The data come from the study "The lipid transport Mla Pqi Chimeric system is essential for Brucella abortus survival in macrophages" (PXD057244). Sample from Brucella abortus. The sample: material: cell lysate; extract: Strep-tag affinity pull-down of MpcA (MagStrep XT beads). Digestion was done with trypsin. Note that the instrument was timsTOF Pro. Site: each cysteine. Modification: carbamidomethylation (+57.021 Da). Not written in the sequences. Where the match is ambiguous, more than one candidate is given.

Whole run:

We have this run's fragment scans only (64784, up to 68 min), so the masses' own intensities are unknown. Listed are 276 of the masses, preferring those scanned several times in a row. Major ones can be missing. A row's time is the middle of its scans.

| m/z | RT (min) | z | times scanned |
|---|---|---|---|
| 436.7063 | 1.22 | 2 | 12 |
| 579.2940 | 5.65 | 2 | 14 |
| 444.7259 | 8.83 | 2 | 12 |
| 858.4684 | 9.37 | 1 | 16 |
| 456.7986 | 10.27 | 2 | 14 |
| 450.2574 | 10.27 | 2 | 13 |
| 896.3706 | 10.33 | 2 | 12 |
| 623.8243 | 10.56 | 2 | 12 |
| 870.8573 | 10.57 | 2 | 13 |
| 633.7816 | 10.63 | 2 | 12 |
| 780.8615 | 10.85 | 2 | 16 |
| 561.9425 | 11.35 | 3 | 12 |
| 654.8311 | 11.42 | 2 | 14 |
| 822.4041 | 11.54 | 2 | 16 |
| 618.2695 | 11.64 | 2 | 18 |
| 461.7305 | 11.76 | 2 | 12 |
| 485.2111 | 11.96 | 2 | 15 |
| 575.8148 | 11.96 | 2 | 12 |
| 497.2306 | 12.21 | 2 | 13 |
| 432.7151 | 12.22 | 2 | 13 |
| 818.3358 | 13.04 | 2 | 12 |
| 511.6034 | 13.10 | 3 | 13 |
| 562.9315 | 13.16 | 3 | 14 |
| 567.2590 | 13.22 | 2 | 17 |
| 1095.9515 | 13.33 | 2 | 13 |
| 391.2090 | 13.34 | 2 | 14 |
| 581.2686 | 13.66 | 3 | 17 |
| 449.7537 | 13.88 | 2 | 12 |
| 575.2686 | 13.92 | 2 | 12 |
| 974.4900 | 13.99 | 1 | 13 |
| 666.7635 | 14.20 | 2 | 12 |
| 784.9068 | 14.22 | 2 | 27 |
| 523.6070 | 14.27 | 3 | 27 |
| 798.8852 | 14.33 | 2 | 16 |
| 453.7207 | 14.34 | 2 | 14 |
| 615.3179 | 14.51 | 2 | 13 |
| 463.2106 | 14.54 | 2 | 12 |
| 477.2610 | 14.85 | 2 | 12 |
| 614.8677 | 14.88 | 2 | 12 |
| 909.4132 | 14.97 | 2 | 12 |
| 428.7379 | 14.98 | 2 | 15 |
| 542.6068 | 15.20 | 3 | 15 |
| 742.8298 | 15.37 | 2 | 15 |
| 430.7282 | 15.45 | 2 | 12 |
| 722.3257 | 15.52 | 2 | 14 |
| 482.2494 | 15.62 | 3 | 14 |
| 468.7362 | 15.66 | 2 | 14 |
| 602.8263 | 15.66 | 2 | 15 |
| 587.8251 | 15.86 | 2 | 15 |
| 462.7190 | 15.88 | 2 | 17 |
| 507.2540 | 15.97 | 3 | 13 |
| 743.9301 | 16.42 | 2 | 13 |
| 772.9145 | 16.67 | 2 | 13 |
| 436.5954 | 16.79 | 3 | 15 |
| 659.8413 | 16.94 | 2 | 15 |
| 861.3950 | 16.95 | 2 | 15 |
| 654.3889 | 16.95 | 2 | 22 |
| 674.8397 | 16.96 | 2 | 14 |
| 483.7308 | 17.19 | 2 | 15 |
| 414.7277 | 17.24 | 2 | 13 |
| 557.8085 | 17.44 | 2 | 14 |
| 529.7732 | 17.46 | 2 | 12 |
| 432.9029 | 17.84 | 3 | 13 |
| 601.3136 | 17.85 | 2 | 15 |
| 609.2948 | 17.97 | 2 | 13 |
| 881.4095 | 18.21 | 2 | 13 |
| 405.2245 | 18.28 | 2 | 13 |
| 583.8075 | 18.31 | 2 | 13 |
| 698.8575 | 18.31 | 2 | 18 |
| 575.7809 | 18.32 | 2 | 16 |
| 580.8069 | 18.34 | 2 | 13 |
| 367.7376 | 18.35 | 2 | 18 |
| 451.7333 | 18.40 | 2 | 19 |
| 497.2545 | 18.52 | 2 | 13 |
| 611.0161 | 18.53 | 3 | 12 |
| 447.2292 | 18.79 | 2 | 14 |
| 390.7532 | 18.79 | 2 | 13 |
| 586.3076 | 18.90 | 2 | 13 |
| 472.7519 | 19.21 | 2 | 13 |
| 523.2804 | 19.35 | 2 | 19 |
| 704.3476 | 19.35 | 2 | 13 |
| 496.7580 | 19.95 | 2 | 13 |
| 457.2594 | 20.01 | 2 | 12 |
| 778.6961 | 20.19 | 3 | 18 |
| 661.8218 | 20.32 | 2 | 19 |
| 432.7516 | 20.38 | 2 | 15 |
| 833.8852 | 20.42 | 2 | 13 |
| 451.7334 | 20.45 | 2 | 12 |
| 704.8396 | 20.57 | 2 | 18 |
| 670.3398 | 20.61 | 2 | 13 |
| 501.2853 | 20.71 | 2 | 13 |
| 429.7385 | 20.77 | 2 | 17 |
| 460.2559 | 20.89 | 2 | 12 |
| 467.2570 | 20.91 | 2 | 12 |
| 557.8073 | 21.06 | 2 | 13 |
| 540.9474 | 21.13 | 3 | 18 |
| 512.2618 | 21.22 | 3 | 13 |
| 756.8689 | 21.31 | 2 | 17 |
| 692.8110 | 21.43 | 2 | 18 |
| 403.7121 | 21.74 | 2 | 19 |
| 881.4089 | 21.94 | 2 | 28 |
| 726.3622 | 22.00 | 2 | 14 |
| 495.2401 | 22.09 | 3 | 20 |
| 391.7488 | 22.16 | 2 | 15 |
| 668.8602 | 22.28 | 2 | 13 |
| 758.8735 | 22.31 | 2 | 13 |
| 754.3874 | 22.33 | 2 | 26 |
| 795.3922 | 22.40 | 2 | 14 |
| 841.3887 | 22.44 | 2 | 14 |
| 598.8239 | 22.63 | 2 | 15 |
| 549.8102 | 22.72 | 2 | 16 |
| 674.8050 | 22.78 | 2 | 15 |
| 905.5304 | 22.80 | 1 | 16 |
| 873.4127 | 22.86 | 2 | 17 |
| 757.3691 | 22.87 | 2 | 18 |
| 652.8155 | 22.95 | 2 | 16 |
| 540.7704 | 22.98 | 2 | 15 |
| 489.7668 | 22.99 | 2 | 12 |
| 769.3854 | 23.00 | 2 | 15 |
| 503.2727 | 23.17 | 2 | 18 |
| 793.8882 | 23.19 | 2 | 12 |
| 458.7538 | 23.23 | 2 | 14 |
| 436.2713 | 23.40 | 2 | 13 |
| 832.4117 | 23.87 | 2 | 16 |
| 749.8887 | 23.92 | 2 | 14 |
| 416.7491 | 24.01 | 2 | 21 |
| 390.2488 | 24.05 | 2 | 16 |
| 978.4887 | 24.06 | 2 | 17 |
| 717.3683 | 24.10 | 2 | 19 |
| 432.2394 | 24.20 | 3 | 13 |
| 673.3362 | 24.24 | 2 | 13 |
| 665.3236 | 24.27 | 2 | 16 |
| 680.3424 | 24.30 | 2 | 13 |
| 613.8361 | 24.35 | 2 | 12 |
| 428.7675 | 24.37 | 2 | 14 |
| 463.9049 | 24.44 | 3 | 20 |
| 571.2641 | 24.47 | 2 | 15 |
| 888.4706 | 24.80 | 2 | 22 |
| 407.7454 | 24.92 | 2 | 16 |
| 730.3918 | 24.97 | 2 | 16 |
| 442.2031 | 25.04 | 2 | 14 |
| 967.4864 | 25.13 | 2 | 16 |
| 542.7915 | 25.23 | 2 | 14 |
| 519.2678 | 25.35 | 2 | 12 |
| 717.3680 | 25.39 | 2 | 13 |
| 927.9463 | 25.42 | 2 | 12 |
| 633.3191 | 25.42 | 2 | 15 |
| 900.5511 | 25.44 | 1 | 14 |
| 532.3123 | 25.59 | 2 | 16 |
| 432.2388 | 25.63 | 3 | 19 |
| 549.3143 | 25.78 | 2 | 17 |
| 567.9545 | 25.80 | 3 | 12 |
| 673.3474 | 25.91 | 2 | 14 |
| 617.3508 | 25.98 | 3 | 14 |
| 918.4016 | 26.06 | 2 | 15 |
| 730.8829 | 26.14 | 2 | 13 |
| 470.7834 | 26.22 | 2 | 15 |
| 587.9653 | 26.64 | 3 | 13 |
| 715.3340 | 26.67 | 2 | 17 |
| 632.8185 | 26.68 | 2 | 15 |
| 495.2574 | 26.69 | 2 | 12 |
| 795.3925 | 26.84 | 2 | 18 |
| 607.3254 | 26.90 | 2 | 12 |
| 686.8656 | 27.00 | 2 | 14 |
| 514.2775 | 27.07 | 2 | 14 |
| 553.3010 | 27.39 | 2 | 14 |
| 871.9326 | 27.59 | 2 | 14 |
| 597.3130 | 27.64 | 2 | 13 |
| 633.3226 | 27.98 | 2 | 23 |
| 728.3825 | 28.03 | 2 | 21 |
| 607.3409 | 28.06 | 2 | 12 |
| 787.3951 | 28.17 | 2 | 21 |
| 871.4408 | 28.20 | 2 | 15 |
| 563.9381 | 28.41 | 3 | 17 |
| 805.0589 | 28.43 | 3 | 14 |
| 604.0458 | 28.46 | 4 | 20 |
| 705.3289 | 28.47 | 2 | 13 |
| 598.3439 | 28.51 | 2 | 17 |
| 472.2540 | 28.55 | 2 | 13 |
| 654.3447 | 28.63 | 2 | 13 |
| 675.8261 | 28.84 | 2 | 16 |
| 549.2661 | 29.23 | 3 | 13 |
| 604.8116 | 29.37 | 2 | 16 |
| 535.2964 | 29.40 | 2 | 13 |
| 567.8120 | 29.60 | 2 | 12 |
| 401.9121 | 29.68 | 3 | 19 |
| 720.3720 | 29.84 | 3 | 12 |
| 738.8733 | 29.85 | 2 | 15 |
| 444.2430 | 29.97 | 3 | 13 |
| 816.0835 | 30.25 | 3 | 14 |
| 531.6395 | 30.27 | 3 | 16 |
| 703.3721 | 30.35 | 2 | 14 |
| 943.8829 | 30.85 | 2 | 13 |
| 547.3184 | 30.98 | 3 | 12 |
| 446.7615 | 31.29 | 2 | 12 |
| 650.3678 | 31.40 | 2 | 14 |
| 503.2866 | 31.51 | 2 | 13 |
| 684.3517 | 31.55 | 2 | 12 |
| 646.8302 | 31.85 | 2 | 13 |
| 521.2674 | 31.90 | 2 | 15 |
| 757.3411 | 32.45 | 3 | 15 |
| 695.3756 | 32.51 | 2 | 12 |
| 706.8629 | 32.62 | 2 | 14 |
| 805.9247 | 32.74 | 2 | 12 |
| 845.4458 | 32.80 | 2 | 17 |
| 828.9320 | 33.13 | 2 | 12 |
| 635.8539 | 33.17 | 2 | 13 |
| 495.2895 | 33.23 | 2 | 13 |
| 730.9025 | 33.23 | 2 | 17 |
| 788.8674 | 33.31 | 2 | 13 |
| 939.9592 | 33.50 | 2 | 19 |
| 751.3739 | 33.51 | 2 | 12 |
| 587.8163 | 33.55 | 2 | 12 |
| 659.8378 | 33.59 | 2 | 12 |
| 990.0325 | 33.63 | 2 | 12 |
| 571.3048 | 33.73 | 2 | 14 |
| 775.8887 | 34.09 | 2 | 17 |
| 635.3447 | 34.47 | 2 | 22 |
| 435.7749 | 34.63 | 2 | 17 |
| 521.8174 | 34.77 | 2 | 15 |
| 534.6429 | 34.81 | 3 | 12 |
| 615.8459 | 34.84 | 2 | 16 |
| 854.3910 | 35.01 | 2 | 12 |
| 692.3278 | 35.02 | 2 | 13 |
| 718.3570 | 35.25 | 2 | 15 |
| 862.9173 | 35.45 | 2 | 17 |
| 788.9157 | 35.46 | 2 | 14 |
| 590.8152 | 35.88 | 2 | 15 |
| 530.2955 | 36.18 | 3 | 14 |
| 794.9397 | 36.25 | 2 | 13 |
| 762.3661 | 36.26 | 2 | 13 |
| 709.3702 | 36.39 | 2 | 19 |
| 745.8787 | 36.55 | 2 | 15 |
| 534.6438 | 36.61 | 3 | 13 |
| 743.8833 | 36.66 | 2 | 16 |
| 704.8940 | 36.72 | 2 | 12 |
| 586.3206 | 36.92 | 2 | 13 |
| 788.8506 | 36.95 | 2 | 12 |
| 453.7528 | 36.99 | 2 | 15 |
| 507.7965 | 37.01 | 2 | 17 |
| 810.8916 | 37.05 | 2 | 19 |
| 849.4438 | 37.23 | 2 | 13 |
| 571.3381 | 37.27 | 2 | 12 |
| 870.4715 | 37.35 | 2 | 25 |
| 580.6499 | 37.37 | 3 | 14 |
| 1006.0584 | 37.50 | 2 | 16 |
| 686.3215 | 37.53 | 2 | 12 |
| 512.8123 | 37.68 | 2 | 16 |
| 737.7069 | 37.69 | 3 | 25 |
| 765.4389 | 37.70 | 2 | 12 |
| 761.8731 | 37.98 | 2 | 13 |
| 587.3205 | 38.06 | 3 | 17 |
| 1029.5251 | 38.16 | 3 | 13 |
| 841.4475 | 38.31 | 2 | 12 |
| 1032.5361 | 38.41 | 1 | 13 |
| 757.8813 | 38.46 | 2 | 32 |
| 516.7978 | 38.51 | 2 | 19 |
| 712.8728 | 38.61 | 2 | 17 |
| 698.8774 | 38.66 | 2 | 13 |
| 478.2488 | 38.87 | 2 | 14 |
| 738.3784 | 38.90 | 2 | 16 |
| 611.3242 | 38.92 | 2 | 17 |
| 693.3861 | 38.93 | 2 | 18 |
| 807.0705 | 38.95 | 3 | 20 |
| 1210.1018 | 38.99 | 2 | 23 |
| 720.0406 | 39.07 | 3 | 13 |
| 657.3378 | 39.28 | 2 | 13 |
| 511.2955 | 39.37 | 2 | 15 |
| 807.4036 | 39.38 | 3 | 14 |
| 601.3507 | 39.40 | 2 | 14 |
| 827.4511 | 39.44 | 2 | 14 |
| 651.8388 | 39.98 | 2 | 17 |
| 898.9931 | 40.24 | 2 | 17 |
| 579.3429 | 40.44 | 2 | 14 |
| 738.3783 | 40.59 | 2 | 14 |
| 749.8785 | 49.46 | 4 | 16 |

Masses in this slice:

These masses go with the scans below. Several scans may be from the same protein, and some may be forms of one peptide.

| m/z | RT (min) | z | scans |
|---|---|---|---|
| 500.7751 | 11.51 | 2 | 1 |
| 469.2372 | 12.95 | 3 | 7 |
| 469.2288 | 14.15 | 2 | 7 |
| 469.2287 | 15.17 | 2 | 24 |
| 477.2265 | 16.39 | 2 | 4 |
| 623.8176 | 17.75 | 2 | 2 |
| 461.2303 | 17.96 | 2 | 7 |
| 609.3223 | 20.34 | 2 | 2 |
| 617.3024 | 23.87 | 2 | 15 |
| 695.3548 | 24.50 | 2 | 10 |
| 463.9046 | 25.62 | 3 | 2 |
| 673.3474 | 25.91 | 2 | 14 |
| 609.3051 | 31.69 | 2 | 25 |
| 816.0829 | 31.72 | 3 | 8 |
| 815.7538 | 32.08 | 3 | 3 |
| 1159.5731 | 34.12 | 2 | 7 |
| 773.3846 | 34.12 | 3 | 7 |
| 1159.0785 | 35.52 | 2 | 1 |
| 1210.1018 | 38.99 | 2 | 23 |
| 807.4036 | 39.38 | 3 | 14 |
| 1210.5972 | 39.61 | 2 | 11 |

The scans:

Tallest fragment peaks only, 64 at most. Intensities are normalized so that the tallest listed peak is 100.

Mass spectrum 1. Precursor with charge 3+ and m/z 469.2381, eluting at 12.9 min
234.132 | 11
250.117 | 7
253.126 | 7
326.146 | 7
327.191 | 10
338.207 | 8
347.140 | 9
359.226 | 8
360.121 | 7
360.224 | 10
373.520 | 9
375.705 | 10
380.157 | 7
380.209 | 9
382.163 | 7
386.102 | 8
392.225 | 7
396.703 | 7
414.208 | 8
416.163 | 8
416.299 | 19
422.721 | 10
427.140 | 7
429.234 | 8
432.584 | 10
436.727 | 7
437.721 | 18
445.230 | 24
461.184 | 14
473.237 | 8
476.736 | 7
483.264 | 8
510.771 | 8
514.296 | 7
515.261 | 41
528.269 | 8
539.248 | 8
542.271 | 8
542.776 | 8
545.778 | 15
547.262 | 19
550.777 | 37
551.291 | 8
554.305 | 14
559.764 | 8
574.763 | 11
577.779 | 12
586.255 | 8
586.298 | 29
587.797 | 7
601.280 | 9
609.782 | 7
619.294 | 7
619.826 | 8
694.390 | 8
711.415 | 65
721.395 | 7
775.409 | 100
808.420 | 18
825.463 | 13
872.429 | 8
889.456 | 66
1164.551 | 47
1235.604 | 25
Top candidate: AVAAGM(ox)NPM(ox)DLKR
Confidence: confident, 99%
Not ruled out: n/a
Protein: Chaperonin GroEL (groEL, P0CB35)
Fragment annotation: int AAGM(ox) 347.140, int PM(ox)D 360.121, int GM(ox)NP 416.163, y3 416.299, y7^2+ 445.230, y4-NH3 514.296, y9-CH4SO^2+ 515.261, y9^2+ 547.262, y11-NH3^2+ 609.782, y6-CH4SO 711.415, y6 775.409, y7-CH4SO 825.463, y7-NH3 872.429, y7 889.456, y10 1164.551, y11 1235.604

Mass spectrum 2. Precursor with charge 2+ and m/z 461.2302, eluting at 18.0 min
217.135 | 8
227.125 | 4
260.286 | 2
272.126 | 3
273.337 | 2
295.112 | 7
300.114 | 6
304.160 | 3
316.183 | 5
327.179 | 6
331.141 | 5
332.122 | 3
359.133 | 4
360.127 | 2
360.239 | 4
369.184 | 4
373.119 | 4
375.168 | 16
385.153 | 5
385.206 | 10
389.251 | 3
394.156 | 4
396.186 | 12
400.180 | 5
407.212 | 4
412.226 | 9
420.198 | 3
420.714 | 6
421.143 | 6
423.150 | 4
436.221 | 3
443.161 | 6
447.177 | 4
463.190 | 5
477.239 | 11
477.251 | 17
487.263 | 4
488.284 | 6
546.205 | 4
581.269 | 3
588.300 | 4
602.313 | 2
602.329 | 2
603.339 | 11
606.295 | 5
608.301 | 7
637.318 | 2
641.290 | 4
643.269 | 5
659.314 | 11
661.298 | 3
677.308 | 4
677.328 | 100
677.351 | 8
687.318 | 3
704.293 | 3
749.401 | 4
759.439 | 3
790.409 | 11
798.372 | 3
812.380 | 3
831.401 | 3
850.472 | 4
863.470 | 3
Top candidate: MIAEAMQK
Confidence: confident, 98%
Not ruled out: n/a
Protein: Chaperonin GroEL (groEL, P0CB35)
Fragment annotation: a2 217.135, b2-H2O 227.125, int AEA 272.126, int AMQ 331.141, int IAEA 385.206, y4 477.251, y5 606.295, y6-H2O 659.314, y6 677.328, y7 790.409

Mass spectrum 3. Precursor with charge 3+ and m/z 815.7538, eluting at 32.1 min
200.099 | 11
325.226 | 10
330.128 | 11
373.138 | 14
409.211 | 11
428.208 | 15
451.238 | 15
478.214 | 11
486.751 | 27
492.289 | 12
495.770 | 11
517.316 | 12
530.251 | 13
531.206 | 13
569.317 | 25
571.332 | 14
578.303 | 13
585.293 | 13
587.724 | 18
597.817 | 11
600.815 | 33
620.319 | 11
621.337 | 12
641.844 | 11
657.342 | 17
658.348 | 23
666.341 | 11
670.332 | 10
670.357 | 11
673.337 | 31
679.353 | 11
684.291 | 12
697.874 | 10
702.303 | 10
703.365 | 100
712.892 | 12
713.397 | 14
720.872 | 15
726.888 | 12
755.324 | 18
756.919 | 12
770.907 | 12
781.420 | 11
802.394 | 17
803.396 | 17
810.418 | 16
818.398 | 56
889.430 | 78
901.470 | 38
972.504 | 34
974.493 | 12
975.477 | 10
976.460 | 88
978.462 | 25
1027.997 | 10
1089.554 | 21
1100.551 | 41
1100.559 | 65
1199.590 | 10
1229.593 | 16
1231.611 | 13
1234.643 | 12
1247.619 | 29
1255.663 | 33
Top candidate: KINTSEEVAQVGTISANGEAEIGK
Confidence: fairly confident, 90%
Not ruled out: n/a
Protein: Chaperonin GroEL (groEL, P0CB35)
Fragment annotation: y8^2+ 409.211, b8^2+ 451.238, b9^2+ 486.751, b12-NH3^2+ 620.319, b13-H2O^2+ 670.357, b13^2+ 679.353, y7 703.365, b14-H2O^2+ 726.888, b15-NH3^2+ 770.907, b7 802.394, b8 901.470, b9 972.504, y10 975.477, b10 1100.559, y13-NH3 1229.593

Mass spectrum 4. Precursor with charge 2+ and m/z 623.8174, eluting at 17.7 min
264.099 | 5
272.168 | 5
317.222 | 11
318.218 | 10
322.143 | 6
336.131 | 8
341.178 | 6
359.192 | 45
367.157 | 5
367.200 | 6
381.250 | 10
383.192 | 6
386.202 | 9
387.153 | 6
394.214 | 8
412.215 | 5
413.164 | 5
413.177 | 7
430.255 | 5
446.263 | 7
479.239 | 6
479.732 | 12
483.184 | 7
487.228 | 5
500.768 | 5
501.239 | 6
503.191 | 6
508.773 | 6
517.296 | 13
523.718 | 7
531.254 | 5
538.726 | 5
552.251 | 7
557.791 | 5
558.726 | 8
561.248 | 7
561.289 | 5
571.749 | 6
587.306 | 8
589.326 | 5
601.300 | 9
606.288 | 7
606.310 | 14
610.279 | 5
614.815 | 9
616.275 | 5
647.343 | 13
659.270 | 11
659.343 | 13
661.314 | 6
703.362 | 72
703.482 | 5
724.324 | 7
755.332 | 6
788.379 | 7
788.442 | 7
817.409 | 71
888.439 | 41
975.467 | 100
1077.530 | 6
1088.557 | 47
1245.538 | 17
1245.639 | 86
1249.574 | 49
Top candidate: GTISANGEAEIGK
Confidence: confident, 99%
Not ruled out: n/a
Protein: Chaperonin GroEL (groEL, P0CB35)
Fragment annotation: y3 317.222, b4-H2O 341.178, b4 359.192, int ISAN 386.202, int GEAE 387.153, b5-H2O 412.215, y4 446.263, y10-H2O^2+ 479.239, y10-NH3^2+ 479.732, y5 517.296, b7 601.300, precursor-H2O^2+ 614.815, y7 703.362, y8 817.409, y9 888.439, y10 975.467, y11 1088.557

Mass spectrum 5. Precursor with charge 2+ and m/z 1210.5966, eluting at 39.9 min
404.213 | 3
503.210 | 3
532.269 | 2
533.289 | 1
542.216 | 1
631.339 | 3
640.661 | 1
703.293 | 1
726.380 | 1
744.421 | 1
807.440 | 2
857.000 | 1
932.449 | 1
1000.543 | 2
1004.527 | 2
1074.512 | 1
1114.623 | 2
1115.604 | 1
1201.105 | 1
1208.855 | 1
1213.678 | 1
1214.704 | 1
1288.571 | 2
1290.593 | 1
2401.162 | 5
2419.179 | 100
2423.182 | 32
Top candidate: TNDTAGDGTTTATVLGQ(deam)AIVQEGAK
Confidence: tentative, 50%
Not ruled out: TNDTAGDGTTTATVLGQAIVQEGAK as its M+1 isotope - doubtful, 10%
Protein: Chaperonin GroEL (groEL, P0CB35), if the peptide is right
Fragment annotation (best match): y4 404.213, b5 503.210, y5 532.269, b6-H2O 542.216, y6 631.339, y7 744.421, y11 1114.623, y12 1213.678, b14-H2O 1288.571

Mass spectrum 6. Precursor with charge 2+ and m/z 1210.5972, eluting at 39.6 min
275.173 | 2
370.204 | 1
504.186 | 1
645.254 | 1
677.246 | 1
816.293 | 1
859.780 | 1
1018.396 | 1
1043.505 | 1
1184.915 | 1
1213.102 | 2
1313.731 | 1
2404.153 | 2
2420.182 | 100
Top candidate: TN(deam)DTAGDGTTTATVLGQAIVQEGAK
Confidence: tentative, 55%
Not ruled out: n/a
Protein: Chaperonin GroEL (groEL, P0CB35), if the peptide is right
Fragment annotation: y3 275.173, b5 504.186, b9-H2O 816.293, b11-H2O 1018.396, y13 1313.731, precursor 2420.182

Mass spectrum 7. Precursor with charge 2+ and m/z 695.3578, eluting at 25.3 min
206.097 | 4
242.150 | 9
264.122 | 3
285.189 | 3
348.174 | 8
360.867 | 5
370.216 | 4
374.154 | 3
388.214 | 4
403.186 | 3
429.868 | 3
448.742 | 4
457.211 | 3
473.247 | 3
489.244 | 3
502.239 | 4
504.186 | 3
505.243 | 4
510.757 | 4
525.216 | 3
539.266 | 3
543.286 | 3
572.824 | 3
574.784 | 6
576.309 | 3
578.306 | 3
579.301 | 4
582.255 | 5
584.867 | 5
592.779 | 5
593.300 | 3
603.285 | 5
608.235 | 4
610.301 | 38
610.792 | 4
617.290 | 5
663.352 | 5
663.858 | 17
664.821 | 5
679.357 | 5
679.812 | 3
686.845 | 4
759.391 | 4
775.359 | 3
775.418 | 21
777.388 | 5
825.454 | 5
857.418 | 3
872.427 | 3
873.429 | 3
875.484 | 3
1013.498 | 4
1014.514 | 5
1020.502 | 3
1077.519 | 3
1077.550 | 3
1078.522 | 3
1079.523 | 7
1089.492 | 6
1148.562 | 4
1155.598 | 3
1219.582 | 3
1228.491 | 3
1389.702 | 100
Compared with scan 1, this peptide measures about 15.99 Da lighter. Recurring here: that scan's y6. Moved by the same mass, divided by the ion's charge: scan 1's y9^2+ to 539.266, y10 to 1148.562.
Top candidate: AVAAGMNPM(ox)DLKR
Confidence: fairly confident, 90%
Not ruled out: n/a
Protein: Chaperonin GroEL (groEL, P0CB35)
Fragment annotation: b3 242.150, b5 370.216, int AGMN 374.154, y6^2+ 388.214, y8-NH3^2+ 502.239, y8^2+ 510.757, y9^2+ 539.266, y10^2+ 574.784, y11-CH4SO^2+ 578.306, y11^2+ 610.301, precursor-CH4SO^2+ 663.352, precursor-NH3^2+ 686.845, y6 775.418, y7-NH3 872.427, y7-NH3 13C 873.429, y8 1020.502, y9 1077.519, y9 13C 1078.522, y10 1148.562, y11-CH4SO 1155.598, y11 1219.582, precursor 1389.702

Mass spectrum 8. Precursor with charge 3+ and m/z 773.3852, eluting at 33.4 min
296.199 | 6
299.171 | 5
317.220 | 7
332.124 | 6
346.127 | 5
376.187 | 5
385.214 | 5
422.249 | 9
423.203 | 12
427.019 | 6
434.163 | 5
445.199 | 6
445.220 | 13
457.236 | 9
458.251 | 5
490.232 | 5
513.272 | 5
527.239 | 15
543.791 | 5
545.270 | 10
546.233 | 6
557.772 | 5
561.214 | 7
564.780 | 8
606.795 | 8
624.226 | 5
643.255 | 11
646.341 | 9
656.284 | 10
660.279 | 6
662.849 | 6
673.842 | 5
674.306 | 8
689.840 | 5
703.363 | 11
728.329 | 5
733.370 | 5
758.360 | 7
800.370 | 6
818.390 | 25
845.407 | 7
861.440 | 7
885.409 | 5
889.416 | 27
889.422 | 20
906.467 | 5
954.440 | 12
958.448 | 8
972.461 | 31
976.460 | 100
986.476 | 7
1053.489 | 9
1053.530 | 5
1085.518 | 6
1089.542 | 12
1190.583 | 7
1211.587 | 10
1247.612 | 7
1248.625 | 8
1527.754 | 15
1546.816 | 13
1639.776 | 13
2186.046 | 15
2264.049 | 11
Top candidate: INTSEEVAQVGTISAN(deam)GEAEIGK
Confidence: confident, 99%
Not ruled out: n/a
Protein: Chaperonin GroEL (groEL, P0CB35)
Fragment annotation: int VAQ 299.171, y3 317.220, int SEE 346.127, y9^2+ 445.220, b5-H2O 527.239, y11^2+ 545.270, y6 646.341, b6-H2O 656.284, y14^2+ 673.842, b6 674.306, y7 703.363, y8-H2O 800.370, y8 818.390, y9 889.422, b9-H2O 954.440, y10-H2O 958.448, b9 972.461, y10 976.460, y20-H2O^2+ 986.476, b10-H2O 1053.530, y11 1089.542, y12 1190.583, b12-H2O 1211.587, y13 1247.612, y13 13C 1248.625, y16-H2O 1527.754

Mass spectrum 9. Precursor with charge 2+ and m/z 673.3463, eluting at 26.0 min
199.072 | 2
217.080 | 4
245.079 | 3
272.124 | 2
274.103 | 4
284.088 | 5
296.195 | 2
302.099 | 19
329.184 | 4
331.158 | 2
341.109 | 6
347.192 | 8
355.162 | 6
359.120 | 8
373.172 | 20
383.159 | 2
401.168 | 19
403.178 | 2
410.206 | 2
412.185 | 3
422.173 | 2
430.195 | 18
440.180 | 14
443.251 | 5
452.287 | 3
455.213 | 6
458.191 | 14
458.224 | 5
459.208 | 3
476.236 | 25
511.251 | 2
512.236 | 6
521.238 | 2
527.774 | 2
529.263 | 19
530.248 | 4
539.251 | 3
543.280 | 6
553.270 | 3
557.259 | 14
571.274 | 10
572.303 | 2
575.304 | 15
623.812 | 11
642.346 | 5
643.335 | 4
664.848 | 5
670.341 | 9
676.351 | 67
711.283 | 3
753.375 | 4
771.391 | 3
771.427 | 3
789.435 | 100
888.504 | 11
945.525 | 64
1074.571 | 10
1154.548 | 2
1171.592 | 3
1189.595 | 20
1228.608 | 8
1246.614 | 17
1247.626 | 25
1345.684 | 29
Top candidate: VGN(deam)EGVITVEEAK
Confidence: confident, 99%
Not ruled out: n/a
Protein: Chaperonin GroEL (groEL, P0CB35)
Fragment annotation: int N(deam)E-CO 217.080, int N(deam)E 245.079, b3 272.124, int GN(deam)E-H2O 284.088, int GN(deam)E 302.099, y3-H2O 329.184, y3 347.192, int GN(deam)EG 359.120, a4 373.172, b4-H2O 383.159, b4 401.168, a5 430.195, b5-H2O 440.180, int ITVE 443.251, b5 458.191, y4-H2O 458.224, y4-NH3 459.208, y4 476.236, a6 529.263, b6-H2O 539.251, b6 557.259, y5 575.304, y12^2+ 623.812, a7 642.346, b7 670.341, y6 676.351, b8-H2O 753.375, b8 771.391, y7-H2O 771.427, y7 789.435, y8 888.504, y9 945.525, y10 1074.571, y11-H2O 1171.592, y11 1189.595, y12-H2O 1228.608, y12 1246.614, y12 13C 1247.626, precursor 1345.684

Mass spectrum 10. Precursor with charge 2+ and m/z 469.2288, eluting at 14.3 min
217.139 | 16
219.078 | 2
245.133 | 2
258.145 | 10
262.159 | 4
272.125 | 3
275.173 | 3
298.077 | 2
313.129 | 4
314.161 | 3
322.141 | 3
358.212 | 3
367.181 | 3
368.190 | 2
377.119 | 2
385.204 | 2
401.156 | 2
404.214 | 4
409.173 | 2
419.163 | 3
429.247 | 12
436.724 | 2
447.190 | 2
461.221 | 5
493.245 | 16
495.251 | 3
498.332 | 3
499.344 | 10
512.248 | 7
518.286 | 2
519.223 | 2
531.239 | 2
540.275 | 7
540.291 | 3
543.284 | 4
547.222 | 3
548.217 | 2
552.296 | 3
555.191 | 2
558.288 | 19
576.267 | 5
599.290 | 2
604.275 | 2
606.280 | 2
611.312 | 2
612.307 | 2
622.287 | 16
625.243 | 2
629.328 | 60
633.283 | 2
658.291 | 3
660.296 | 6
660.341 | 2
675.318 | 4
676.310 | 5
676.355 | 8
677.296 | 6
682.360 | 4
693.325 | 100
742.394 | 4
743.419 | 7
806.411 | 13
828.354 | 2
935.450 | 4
Relative to scan 2, this peptide measures about 16.00 Da heavier. Moved by the same mass: that scan's y4 to 493.245, y5 to 622.287, y6 to 693.325, y7 to 806.411.
Top candidate: MIAEAM(ox)QK
Confidence: confident, 99%
Not ruled out: n/a
Protein: Chaperonin GroEL (groEL, P0CB35)
Fragment annotation: a2 217.139, int AM(ox) 219.078, b2 245.133, y2-NH3 258.145, int AEA 272.125, y2 275.173, y3-CH4SO 358.212, int AEAM(ox) 419.163, y4-CH4SO 429.247, y4 493.245, y5-CH4SO 558.288, b6-CH4SO 599.290, y5-H2O 604.275, y5 622.287, y6-CH4SO 629.328, y6-H2O 675.318, y6 693.325, y7 806.411

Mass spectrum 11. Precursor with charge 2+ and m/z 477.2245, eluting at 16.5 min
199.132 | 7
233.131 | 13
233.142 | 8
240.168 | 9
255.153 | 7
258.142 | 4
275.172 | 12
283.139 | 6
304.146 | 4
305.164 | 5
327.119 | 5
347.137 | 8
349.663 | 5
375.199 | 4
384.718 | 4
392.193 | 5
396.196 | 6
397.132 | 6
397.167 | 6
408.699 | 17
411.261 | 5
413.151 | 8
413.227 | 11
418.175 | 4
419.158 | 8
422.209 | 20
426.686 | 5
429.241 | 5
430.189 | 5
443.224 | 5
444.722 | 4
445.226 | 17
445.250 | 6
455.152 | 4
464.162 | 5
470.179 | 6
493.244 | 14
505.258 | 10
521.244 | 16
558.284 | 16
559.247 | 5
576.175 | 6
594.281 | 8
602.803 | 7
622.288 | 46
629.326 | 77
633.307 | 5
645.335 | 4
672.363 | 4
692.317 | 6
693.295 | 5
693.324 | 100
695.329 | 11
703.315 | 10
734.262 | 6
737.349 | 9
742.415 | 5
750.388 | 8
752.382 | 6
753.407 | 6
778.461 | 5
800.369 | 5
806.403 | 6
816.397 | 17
Relative to scan 10, the neutral mass is about 15.99 Da heavier. Recurring here: scan 10's y2, y4, y5, y6 and y7.
Top candidate: M(ox)IAEAM(ox)QK
Confidence: confident, 99%
Not ruled out: n/a
Protein: Chaperonin GroEL (groEL, P0CB35)
Fragment annotation: a2 233.131, y2-NH3 258.142, y2 275.172, int AM(ox)Q 347.137, int AEAM(ox) 419.158, y3 422.209, precursor-CH4SO^2+ 445.226, y4 493.244, y5-CH4SO 558.284, y5 622.288, y6-CH4SO 629.326, y6 693.324, y7-CH4SO 742.415, y7 806.403

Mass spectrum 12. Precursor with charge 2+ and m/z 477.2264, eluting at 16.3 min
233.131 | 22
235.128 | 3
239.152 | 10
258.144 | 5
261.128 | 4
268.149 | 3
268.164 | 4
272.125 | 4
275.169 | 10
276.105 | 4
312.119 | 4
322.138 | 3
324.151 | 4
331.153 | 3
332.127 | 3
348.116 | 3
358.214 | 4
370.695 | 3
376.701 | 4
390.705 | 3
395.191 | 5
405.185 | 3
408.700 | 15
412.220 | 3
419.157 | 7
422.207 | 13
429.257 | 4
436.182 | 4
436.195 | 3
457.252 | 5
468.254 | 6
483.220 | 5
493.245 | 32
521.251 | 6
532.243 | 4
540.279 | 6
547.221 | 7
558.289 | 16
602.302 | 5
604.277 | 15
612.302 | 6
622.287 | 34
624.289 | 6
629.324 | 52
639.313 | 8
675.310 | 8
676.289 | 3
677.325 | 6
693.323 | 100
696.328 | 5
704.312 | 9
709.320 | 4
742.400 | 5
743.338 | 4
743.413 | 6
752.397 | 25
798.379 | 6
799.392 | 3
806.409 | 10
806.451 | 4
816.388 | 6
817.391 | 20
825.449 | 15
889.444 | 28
Same precursor as scan 11 and at about the same time. Recurring here: scan 11's y2, y3, y4, y5, y6 and y7.
Top candidate: M(ox)IAEAM(ox)QK
Confidence: confident, 99%
Not ruled out: n/a
Protein: Chaperonin GroEL (groEL, P0CB35)
Fragment annotation: a2 233.131, y2-NH3 258.144, b2 261.128, b3-CH4SO 268.164, int AEA 272.125, y2 275.169, y7-NH3^2+ 395.191, y3-NH3 405.185, int AEAM(ox) 419.157, y3 422.207, y4 493.245, b5 532.243, y5-CH4SO 558.289, y5-H2O 604.277, y5 622.287, y6-CH4SO 629.324, y6-H2O 675.310, y6 693.323, b7-CH4SO 743.338, y7 806.409

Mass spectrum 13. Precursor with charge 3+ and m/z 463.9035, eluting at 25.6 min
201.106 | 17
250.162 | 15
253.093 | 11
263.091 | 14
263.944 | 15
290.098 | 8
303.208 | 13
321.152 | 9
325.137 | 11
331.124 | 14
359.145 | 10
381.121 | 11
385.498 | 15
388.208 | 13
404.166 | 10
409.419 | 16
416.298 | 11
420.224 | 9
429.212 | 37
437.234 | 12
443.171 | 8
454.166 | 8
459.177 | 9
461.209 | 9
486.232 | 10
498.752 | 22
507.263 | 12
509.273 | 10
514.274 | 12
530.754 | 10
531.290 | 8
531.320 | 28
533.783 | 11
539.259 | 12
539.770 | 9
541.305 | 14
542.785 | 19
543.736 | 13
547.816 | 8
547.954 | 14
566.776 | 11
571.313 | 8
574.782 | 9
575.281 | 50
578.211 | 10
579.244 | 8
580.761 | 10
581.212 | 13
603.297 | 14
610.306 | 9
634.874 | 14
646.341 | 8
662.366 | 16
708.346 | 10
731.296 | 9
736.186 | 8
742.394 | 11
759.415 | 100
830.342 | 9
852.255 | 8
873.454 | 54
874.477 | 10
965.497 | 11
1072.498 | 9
The same neutral mass as scan 7, at another charge and at about the same time. A modification may sit on another residue here, which would move the fragments between the two sites. Shared peaks include scan 7's y9^2+, y10^2+ and y11^2+.
Top candidate: AVAAGM(ox)NPMDLKR
Confidence: confident, 99%
Not ruled out: n/a
Protein: Chaperonin GroEL (groEL, P0CB35)
Fragment annotation: y2 303.208, y3 416.298, y7^2+ 437.234, y9-CH4SO^2+ 507.263, y9-NH3^2+ 530.754, y4 531.320, y9^2+ 539.259, y10^2+ 574.782, y11^2+ 610.306, y5 662.366, y6-NH3 742.394, y6 759.415, y7 873.454

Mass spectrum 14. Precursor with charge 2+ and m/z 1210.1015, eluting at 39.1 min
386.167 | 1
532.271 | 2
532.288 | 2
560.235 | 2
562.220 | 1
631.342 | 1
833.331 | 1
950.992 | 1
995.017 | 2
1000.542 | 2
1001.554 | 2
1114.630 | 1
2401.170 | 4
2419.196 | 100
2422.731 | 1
Top candidate: TNDTAGDGTTTATVLGQAIVQEGAK
Confidence: tentative, 60%
Not ruled out: n/a
Protein: Chaperonin GroEL (groEL, P0CB35), if the peptide is right
Fragment annotation: y5 532.271, b6 560.235, y6 631.342, b9 833.331, y10 1000.542, precursor 2419.196

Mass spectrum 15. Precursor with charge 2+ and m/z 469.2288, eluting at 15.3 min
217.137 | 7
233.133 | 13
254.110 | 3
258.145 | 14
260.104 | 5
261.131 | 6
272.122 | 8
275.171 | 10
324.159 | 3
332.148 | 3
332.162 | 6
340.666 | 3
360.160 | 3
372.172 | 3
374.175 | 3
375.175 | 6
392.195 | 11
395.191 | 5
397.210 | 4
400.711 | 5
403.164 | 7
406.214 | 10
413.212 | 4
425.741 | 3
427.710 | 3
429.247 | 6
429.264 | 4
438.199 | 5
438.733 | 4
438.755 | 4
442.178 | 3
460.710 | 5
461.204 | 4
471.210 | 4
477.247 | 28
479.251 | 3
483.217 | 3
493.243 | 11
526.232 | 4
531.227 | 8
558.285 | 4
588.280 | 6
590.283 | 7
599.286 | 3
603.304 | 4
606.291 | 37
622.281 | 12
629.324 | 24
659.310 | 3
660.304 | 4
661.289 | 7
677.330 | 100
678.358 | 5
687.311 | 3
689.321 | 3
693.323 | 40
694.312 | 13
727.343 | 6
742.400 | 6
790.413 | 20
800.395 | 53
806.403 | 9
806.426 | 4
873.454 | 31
Compared with scan 11, this peptide measures about 15.99 Da lighter. Shared peaks include scan 11's y2. Shifted by that mass: scan 11's y3 to 406.214, y4 to 477.247, y5 to 606.291, y6 to 677.330, y7 to 790.413.
Top candidate: M(ox)IAEAMQK
Confidence: confident, 99%
Not ruled out: n/a
Protein: Chaperonin GroEL (groEL, P0CB35)
Fragment annotation: a2 233.133, y2-NH3 258.145, int MQ 260.104, b2 261.131, int AEA 272.122, y2 275.171, b3 332.162, b4-CH4SO 397.210, int AEAM 403.164, y3 406.214, precursor-NH3^2+ 460.710, b4 461.204, y4 477.247, y5-H2O 588.280, b6-CH4SO 599.286, y5 606.291, y6-H2O 659.310, y6-NH3 660.304, y6 677.330, b7-CH4SO 727.343, y7 790.413

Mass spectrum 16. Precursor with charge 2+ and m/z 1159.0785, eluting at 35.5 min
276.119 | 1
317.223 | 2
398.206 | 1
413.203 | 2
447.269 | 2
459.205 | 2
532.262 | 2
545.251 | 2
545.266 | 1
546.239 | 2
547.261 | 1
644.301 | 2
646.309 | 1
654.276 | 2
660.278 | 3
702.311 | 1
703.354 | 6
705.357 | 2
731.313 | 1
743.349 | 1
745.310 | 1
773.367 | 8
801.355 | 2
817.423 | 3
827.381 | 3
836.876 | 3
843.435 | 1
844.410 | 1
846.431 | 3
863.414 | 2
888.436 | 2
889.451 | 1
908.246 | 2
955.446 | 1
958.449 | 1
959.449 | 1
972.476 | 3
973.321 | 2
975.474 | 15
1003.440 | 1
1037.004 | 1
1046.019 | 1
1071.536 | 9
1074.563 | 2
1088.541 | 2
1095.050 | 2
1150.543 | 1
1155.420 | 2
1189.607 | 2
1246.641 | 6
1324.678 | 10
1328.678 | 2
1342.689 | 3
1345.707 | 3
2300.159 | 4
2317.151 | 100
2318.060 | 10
Relative to scan 8, this peptide measures about 0.99 Da lighter. The peaks in common include that scan's b9, y3 and y7. Shifted by that mass: that scan's y9 to 888.436, y10 to 975.474, y11 to 1088.541, y12 to 1189.607, y13 to 1246.641.
Top candidate: INTSEEVAQVGTISANGEAEIGK
Confidence: confident, 99%
Not ruled out: n/a
Protein: Chaperonin GroEL (groEL, P0CB35)
Fragment annotation: y3 317.223, b4-H2O 398.206, b5 545.251, y7 703.354, b7 773.367, b8-NH3 827.381, b8 844.410, y9 888.436, b9-NH3 955.446, y10-NH3 958.449, y10-NH3 13C 959.449, b9 972.476, y10 975.474, y21-NH3^2+ 1037.004, b10 1071.536, y11 1088.541, y12 1189.607, y13 1246.641, b13-H2O 1324.678, y14-NH3 1328.678, b13 1342.689, y14 1345.707, precursor 2317.151

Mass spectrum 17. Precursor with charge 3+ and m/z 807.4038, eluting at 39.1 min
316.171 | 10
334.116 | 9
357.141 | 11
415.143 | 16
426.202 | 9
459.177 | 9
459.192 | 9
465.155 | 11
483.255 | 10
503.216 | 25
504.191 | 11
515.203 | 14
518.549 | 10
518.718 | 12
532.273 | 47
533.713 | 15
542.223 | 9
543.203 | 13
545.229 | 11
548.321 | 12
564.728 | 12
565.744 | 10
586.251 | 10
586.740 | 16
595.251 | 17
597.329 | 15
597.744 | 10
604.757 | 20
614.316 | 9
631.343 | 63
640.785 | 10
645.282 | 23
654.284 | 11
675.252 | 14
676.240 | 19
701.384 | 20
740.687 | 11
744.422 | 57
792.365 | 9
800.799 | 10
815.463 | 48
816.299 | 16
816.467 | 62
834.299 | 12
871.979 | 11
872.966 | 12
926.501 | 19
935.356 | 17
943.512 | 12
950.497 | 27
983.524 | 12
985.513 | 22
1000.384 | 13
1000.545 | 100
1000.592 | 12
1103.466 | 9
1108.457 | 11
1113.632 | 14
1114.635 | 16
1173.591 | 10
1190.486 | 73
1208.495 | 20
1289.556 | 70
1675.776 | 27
Top candidate: TN(deam)DTAGDGTTTATVLGQAIVQEGAK
Confidence: fairly confident, 95%
Not ruled out: n/a
Protein: Chaperonin GroEL (groEL, P0CB35)
Fragment annotation: y6^2+ 316.171, b4-H2O 415.143, b5 504.191, y5 532.273, b6-H2O 543.203, y11-H2O^2+ 548.321, y6-NH3 614.316, y6 631.343, b7 676.240, y7 744.422, y8 815.463, b9-H2O 816.299, b9 834.299, y18^2+ 872.966, y9-NH3 926.501, b10 935.356, y9 943.512, y20-NH3^2+ 950.497, y10-NH3 983.524, y21-H2O^2+ 985.513, y10 1000.545, y11 1113.632, y11 13C 1114.635, b13-H2O 1190.486, b13 1208.495, b14-H2O 1289.556

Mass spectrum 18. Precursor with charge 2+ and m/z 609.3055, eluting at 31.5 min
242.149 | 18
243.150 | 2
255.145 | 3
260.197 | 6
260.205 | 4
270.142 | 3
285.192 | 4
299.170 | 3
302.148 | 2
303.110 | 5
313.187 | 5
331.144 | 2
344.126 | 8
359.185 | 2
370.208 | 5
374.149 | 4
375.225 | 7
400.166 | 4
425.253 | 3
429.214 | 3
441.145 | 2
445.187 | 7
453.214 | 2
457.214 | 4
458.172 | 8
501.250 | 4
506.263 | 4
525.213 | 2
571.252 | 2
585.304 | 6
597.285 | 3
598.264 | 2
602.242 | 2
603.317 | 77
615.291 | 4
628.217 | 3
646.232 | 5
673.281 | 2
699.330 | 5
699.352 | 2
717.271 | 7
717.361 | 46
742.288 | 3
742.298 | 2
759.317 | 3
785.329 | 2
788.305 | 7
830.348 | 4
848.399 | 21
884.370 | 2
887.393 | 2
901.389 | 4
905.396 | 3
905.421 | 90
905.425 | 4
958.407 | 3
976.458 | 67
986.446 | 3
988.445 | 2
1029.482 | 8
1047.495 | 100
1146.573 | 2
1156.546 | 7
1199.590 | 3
Against scan 7, the neutral mass is about 172.10 Da lighter. Recurring here: scan 7's b3 and b5. Shifted by that mass, divided by the ion's charge: scan 7's y6 to 603.317 (y5 here), y8 to 848.399 (y7 here), y9 to 905.421 (y8 here), y9^2+ to 453.214 (y8^2+ here), y10 to 976.458 (y9 here).
Top candidate: AVAAGMNPMDLK
Confidence: confident, 99%
Not ruled out: n/a
Protein: Chaperonin GroEL (groEL, P0CB35)
Fragment annotation: b3 242.149, y2 260.197, a4 285.192, int VAAG 299.170, int GMN 303.110, b4 313.187, int AAGM 331.144, int PMD 344.126, y6^2+ 359.185, b5 370.208, int AGMN 374.149, y3 375.225, int GMNP 400.166, y8^2+ 453.214, int PMDL 457.214, int NPMD 458.172, b6 501.250, y4 506.263, y5-H2O 585.304, b7-H2O 597.285, b7-NH3 598.264, y5 603.317, b7 615.291, y6-H2O 699.352, y6 717.361, y7 848.399, y8 905.421, b10 958.407, y9 976.458, y10-H2O 1029.482, y10 1047.495, y11 1146.573

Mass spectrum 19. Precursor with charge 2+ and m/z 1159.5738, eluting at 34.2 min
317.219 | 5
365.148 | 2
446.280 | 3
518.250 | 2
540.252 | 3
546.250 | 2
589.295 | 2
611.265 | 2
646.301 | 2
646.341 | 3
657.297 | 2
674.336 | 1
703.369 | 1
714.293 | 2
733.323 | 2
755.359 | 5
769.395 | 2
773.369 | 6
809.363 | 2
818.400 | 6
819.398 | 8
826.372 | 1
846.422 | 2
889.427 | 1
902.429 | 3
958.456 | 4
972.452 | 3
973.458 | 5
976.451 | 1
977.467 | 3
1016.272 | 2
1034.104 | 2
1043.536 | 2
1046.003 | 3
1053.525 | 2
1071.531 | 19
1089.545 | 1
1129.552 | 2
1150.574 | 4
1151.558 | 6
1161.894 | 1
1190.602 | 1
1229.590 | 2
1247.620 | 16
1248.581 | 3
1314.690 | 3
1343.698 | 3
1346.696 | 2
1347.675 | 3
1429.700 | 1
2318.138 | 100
The same neutral mass as scan 8, in a different charge state. Shared peaks include that scan's y6, y7, y8, y9, y10, y11, y12 and y13.
Top candidate: INTSEEVAQVGTISAN(deam)GEAEIGK
Confidence: confident, 98%
Not ruled out: n/a
Protein: Chaperonin GroEL (groEL, P0CB35)
Fragment annotation: y3 317.219, y6 646.341, y7 703.369, b7-H2O 755.359, b7 773.369, y8 818.400, y9 889.427, y10-H2O 958.456, b9 972.452, y10 976.451, a10 1043.536, y21^2+ 1046.003, b10-H2O 1053.525, b10 1071.531, y11 1089.545, precursor-H2O^2+ 1150.574, y12 1190.602, b12 1229.590, y13 1247.620, y14 1346.696, b14 1429.700, precursor 2318.138

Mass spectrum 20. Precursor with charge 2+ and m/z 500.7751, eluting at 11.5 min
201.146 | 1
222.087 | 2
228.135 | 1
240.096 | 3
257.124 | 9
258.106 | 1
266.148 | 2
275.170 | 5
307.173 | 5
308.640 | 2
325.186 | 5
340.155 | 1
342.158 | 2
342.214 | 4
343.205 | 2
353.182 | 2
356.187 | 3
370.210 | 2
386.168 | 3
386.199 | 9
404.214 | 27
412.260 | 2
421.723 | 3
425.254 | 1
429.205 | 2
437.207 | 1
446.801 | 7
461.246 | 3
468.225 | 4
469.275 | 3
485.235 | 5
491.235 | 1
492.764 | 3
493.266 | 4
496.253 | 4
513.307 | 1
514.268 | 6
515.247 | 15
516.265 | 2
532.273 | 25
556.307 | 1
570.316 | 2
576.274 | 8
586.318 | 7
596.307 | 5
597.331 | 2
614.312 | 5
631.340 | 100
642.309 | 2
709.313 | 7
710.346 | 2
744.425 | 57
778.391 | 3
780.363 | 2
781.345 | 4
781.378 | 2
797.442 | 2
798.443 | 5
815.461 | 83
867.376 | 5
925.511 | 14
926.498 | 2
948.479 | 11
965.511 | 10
Against scan 17, this peptide measures about 1419.65 Da lighter. Recurring here: that scan's y5, y6, y7 and y8.
Top candidate: GQAIVQEGAK
Confidence: confident, 99%
Not ruled out: n/a
Protein: Chaperonin GroEL (groEL, P0CB35)
Fragment annotation: int VQ 228.135, b3-NH3 240.096, b3 257.124, int QE 258.106, y3 275.170, a4 342.214, b4-NH3 353.182, b4 370.210, int QEGA 386.168, y4-H2O 386.199, y4 404.214, b5 469.275, y5-NH3 515.247, y5 532.273, b6 597.331, y6-NH3 614.312, y6 631.340, y7 744.425, y8 815.461, y9-H2O 925.511, y9-NH3 926.498

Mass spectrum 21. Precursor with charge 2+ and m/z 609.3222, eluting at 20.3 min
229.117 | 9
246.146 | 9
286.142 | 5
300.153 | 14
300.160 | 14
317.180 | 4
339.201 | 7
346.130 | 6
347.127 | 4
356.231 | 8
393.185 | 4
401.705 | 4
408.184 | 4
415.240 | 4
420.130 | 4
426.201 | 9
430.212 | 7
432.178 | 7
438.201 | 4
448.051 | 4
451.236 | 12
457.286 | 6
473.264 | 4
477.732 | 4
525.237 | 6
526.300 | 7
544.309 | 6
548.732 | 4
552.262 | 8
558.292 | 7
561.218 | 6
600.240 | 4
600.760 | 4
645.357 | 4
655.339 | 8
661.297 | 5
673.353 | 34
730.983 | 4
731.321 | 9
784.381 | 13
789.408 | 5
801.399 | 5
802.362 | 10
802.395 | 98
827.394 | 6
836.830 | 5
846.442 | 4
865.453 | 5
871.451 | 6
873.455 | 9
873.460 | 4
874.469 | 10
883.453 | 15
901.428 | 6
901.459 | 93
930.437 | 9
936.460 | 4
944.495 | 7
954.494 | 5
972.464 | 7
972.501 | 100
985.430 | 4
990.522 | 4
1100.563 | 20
Compared with scan 3, this peptide measures about 1227.61 Da lighter. Shared peaks include that scan's b7, b8, b8^2+, b9 and b10.
Top candidate: KINTSEEVAQV
Confidence: confident, 99%
Not ruled out: n/a
Protein: Chaperonin GroEL (groEL, P0CB35)
Fragment annotation: y2-NH3 229.117, y2 246.146, y3-NH3 300.153, y3 317.180, b3-NH3 339.201, b3 356.231, b7-NH3^2+ 393.185, b7^2+ 401.705, b8^2+ 451.236, b4 457.286, b5-H2O 526.300, b5 544.309, a6 645.357, b6-H2O 655.339, b6 673.353, b7-H2O 784.381, b7 802.395, b8-H2O 883.453, b8 901.459, b9-H2O 954.494, b9 972.501, b10 1100.563

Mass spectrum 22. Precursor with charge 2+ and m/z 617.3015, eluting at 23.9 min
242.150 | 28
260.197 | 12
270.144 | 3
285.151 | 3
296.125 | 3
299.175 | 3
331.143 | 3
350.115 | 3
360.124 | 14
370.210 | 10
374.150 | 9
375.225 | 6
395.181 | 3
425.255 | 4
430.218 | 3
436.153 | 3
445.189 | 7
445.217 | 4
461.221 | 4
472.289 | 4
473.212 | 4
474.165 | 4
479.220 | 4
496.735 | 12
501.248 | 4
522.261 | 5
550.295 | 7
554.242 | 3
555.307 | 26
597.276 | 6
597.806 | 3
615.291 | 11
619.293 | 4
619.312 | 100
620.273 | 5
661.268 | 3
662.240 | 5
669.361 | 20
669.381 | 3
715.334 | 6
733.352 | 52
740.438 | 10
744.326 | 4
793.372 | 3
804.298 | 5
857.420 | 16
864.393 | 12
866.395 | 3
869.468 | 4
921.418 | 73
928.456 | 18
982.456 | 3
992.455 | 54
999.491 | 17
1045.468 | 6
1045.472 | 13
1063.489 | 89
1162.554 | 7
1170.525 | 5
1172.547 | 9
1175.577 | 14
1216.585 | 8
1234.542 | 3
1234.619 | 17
Relative to scan 18, the neutral mass is about 15.99 Da heavier. Shared peaks include that scan's b3, b5, b6, b7, y2 and y3. Shifted by that mass: scan 18's y4 to 522.261, y5 to 619.312, y6 to 733.352, y7 to 864.393, y8 to 921.418.
Top candidate: AVAAGMNPM(ox)DLK
Confidence: confident, 99%
Not ruled out: n/a
Protein: Chaperonin GroEL (groEL, P0CB35)
Fragment annotation: b3 242.150, y2 260.197, int AAGM 331.143, int PM(ox)D 360.124, b5 370.210, int AGMN 374.150, y3 375.225, y8^2+ 461.221, int NPM(ox)D 474.165, y9^2+ 496.735, b6 501.248, y4 522.261, b7-H2O 597.276, b7 615.291, y5 619.312, y6-CH4SO 669.361, y6-H2O 715.334, y6 733.352, y8-CH4SO 857.420, y7 864.393, y8 921.418, y9-CH4SO 928.456, y9 992.455, y10-CH4SO 999.491, y10-H2O 1045.472, y10 1063.489, y11 1162.554

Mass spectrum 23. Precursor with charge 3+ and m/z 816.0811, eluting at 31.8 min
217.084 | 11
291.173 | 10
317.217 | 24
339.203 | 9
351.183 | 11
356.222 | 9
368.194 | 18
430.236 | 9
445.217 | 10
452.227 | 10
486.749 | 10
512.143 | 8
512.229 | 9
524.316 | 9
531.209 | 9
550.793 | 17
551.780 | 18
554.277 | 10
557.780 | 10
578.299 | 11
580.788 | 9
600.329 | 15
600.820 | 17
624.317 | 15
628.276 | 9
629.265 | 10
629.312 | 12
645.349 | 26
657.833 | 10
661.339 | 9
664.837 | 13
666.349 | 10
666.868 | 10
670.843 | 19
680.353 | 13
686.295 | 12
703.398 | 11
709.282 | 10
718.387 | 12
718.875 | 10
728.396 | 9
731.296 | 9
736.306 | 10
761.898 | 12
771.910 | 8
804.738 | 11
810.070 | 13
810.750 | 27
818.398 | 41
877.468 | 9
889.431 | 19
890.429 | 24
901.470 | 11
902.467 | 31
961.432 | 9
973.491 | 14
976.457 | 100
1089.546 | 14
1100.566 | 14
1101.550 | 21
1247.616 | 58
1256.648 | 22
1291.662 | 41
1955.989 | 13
Against scan 3, the neutral mass is about 0.98 Da heavier. Recurring here: that scan's b8, b9^2+ and b10. Moved by the same mass: scan 3's y10 to 976.457.
Top candidate: KINTSEEVAQVGTISAN(deam)GEAEIGK
Confidence: leaning, 75%
Not ruled out: n/a
Protein: Chaperonin GroEL (groEL, P0CB35), if the peptide is right
Fragment annotation: int SE 217.084, y3 317.217, b3-NH3 339.203, b3 356.222, y9^2+ 445.217, b9^2+ 486.749, b10^2+ 550.793, b11^2+ 600.329, y13^2+ 624.317, y6-NH3 629.312, y14-H2O^2+ 664.837, b13-NH3^2+ 670.843, precursor-H2O^3+ 810.070, y8 818.398, y9 889.431, b8 901.470, y10 976.457, y11 1089.546, b10 1100.566, y13 1247.616, b12 1256.648

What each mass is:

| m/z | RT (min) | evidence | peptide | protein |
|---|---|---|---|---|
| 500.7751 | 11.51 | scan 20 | GQAIVQEGAK | groEL |
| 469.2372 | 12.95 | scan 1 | AVAAGM(ox)NPM(ox)DLKR | groEL |
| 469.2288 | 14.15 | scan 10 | MIAEAM(ox)QK | groEL |
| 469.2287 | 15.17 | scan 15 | M(ox)IAEAMQK | groEL |
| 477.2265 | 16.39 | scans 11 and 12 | M(ox)IAEAM(ox)QK | groEL |
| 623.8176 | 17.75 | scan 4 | GTISANGEAEIGK | groEL |
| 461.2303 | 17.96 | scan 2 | MIAEAMQK | groEL |
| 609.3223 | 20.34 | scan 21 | KINTSEEVAQV | groEL |
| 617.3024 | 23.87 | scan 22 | AVAAGMNPM(ox)DLK | groEL |
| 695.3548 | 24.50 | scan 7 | AVAAGMNPM(ox)DLKR | groEL |
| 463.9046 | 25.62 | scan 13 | AVAAGM(ox)NPMDLKR | groEL |
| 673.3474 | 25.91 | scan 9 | VGN(deam)EGVITVEEAK | groEL |
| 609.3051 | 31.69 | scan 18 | AVAAGMNPMDLK | groEL |
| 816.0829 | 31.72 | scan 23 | KINTSEEVAQVGTISAN(deam)GEAEIGK (uncertain) | groEL, if the peptide is right |
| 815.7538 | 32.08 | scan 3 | KINTSEEVAQVGTISANGEAEIGK | groEL |
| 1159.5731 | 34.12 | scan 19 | INTSEEVAQVGTISAN(deam)GEAEIGK | groEL |
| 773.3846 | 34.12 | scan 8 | INTSEEVAQVGTISAN(deam)GEAEIGK | groEL |
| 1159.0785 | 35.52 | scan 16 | INTSEEVAQVGTISANGEAEIGK | groEL |
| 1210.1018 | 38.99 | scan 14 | TNDTAGDGTTTATVLGQAIVQEGAK (uncertain) | groEL, if the peptide is right |
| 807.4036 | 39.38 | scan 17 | TN(deam)DTAGDGTTTATVLGQAIVQEGAK | groEL |
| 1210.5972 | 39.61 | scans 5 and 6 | TN(deam)DTAGDGTTTATVLGQAIVQEGAK (uncertain) | groEL, if the peptide is right |

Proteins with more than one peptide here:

- Scans 1, 2, 3, 4, 7, 8, 9, 10, 11, 12, 13, 15, 16, 17, 18, 19, 20, 21 and 22: 10 peptides of Chaperonin GroEL (groEL, P0CB35). These scans cover residues 81-118 and 137-181 of its 546 residues. Scans 5, 6, 14 and 23 may belong here too.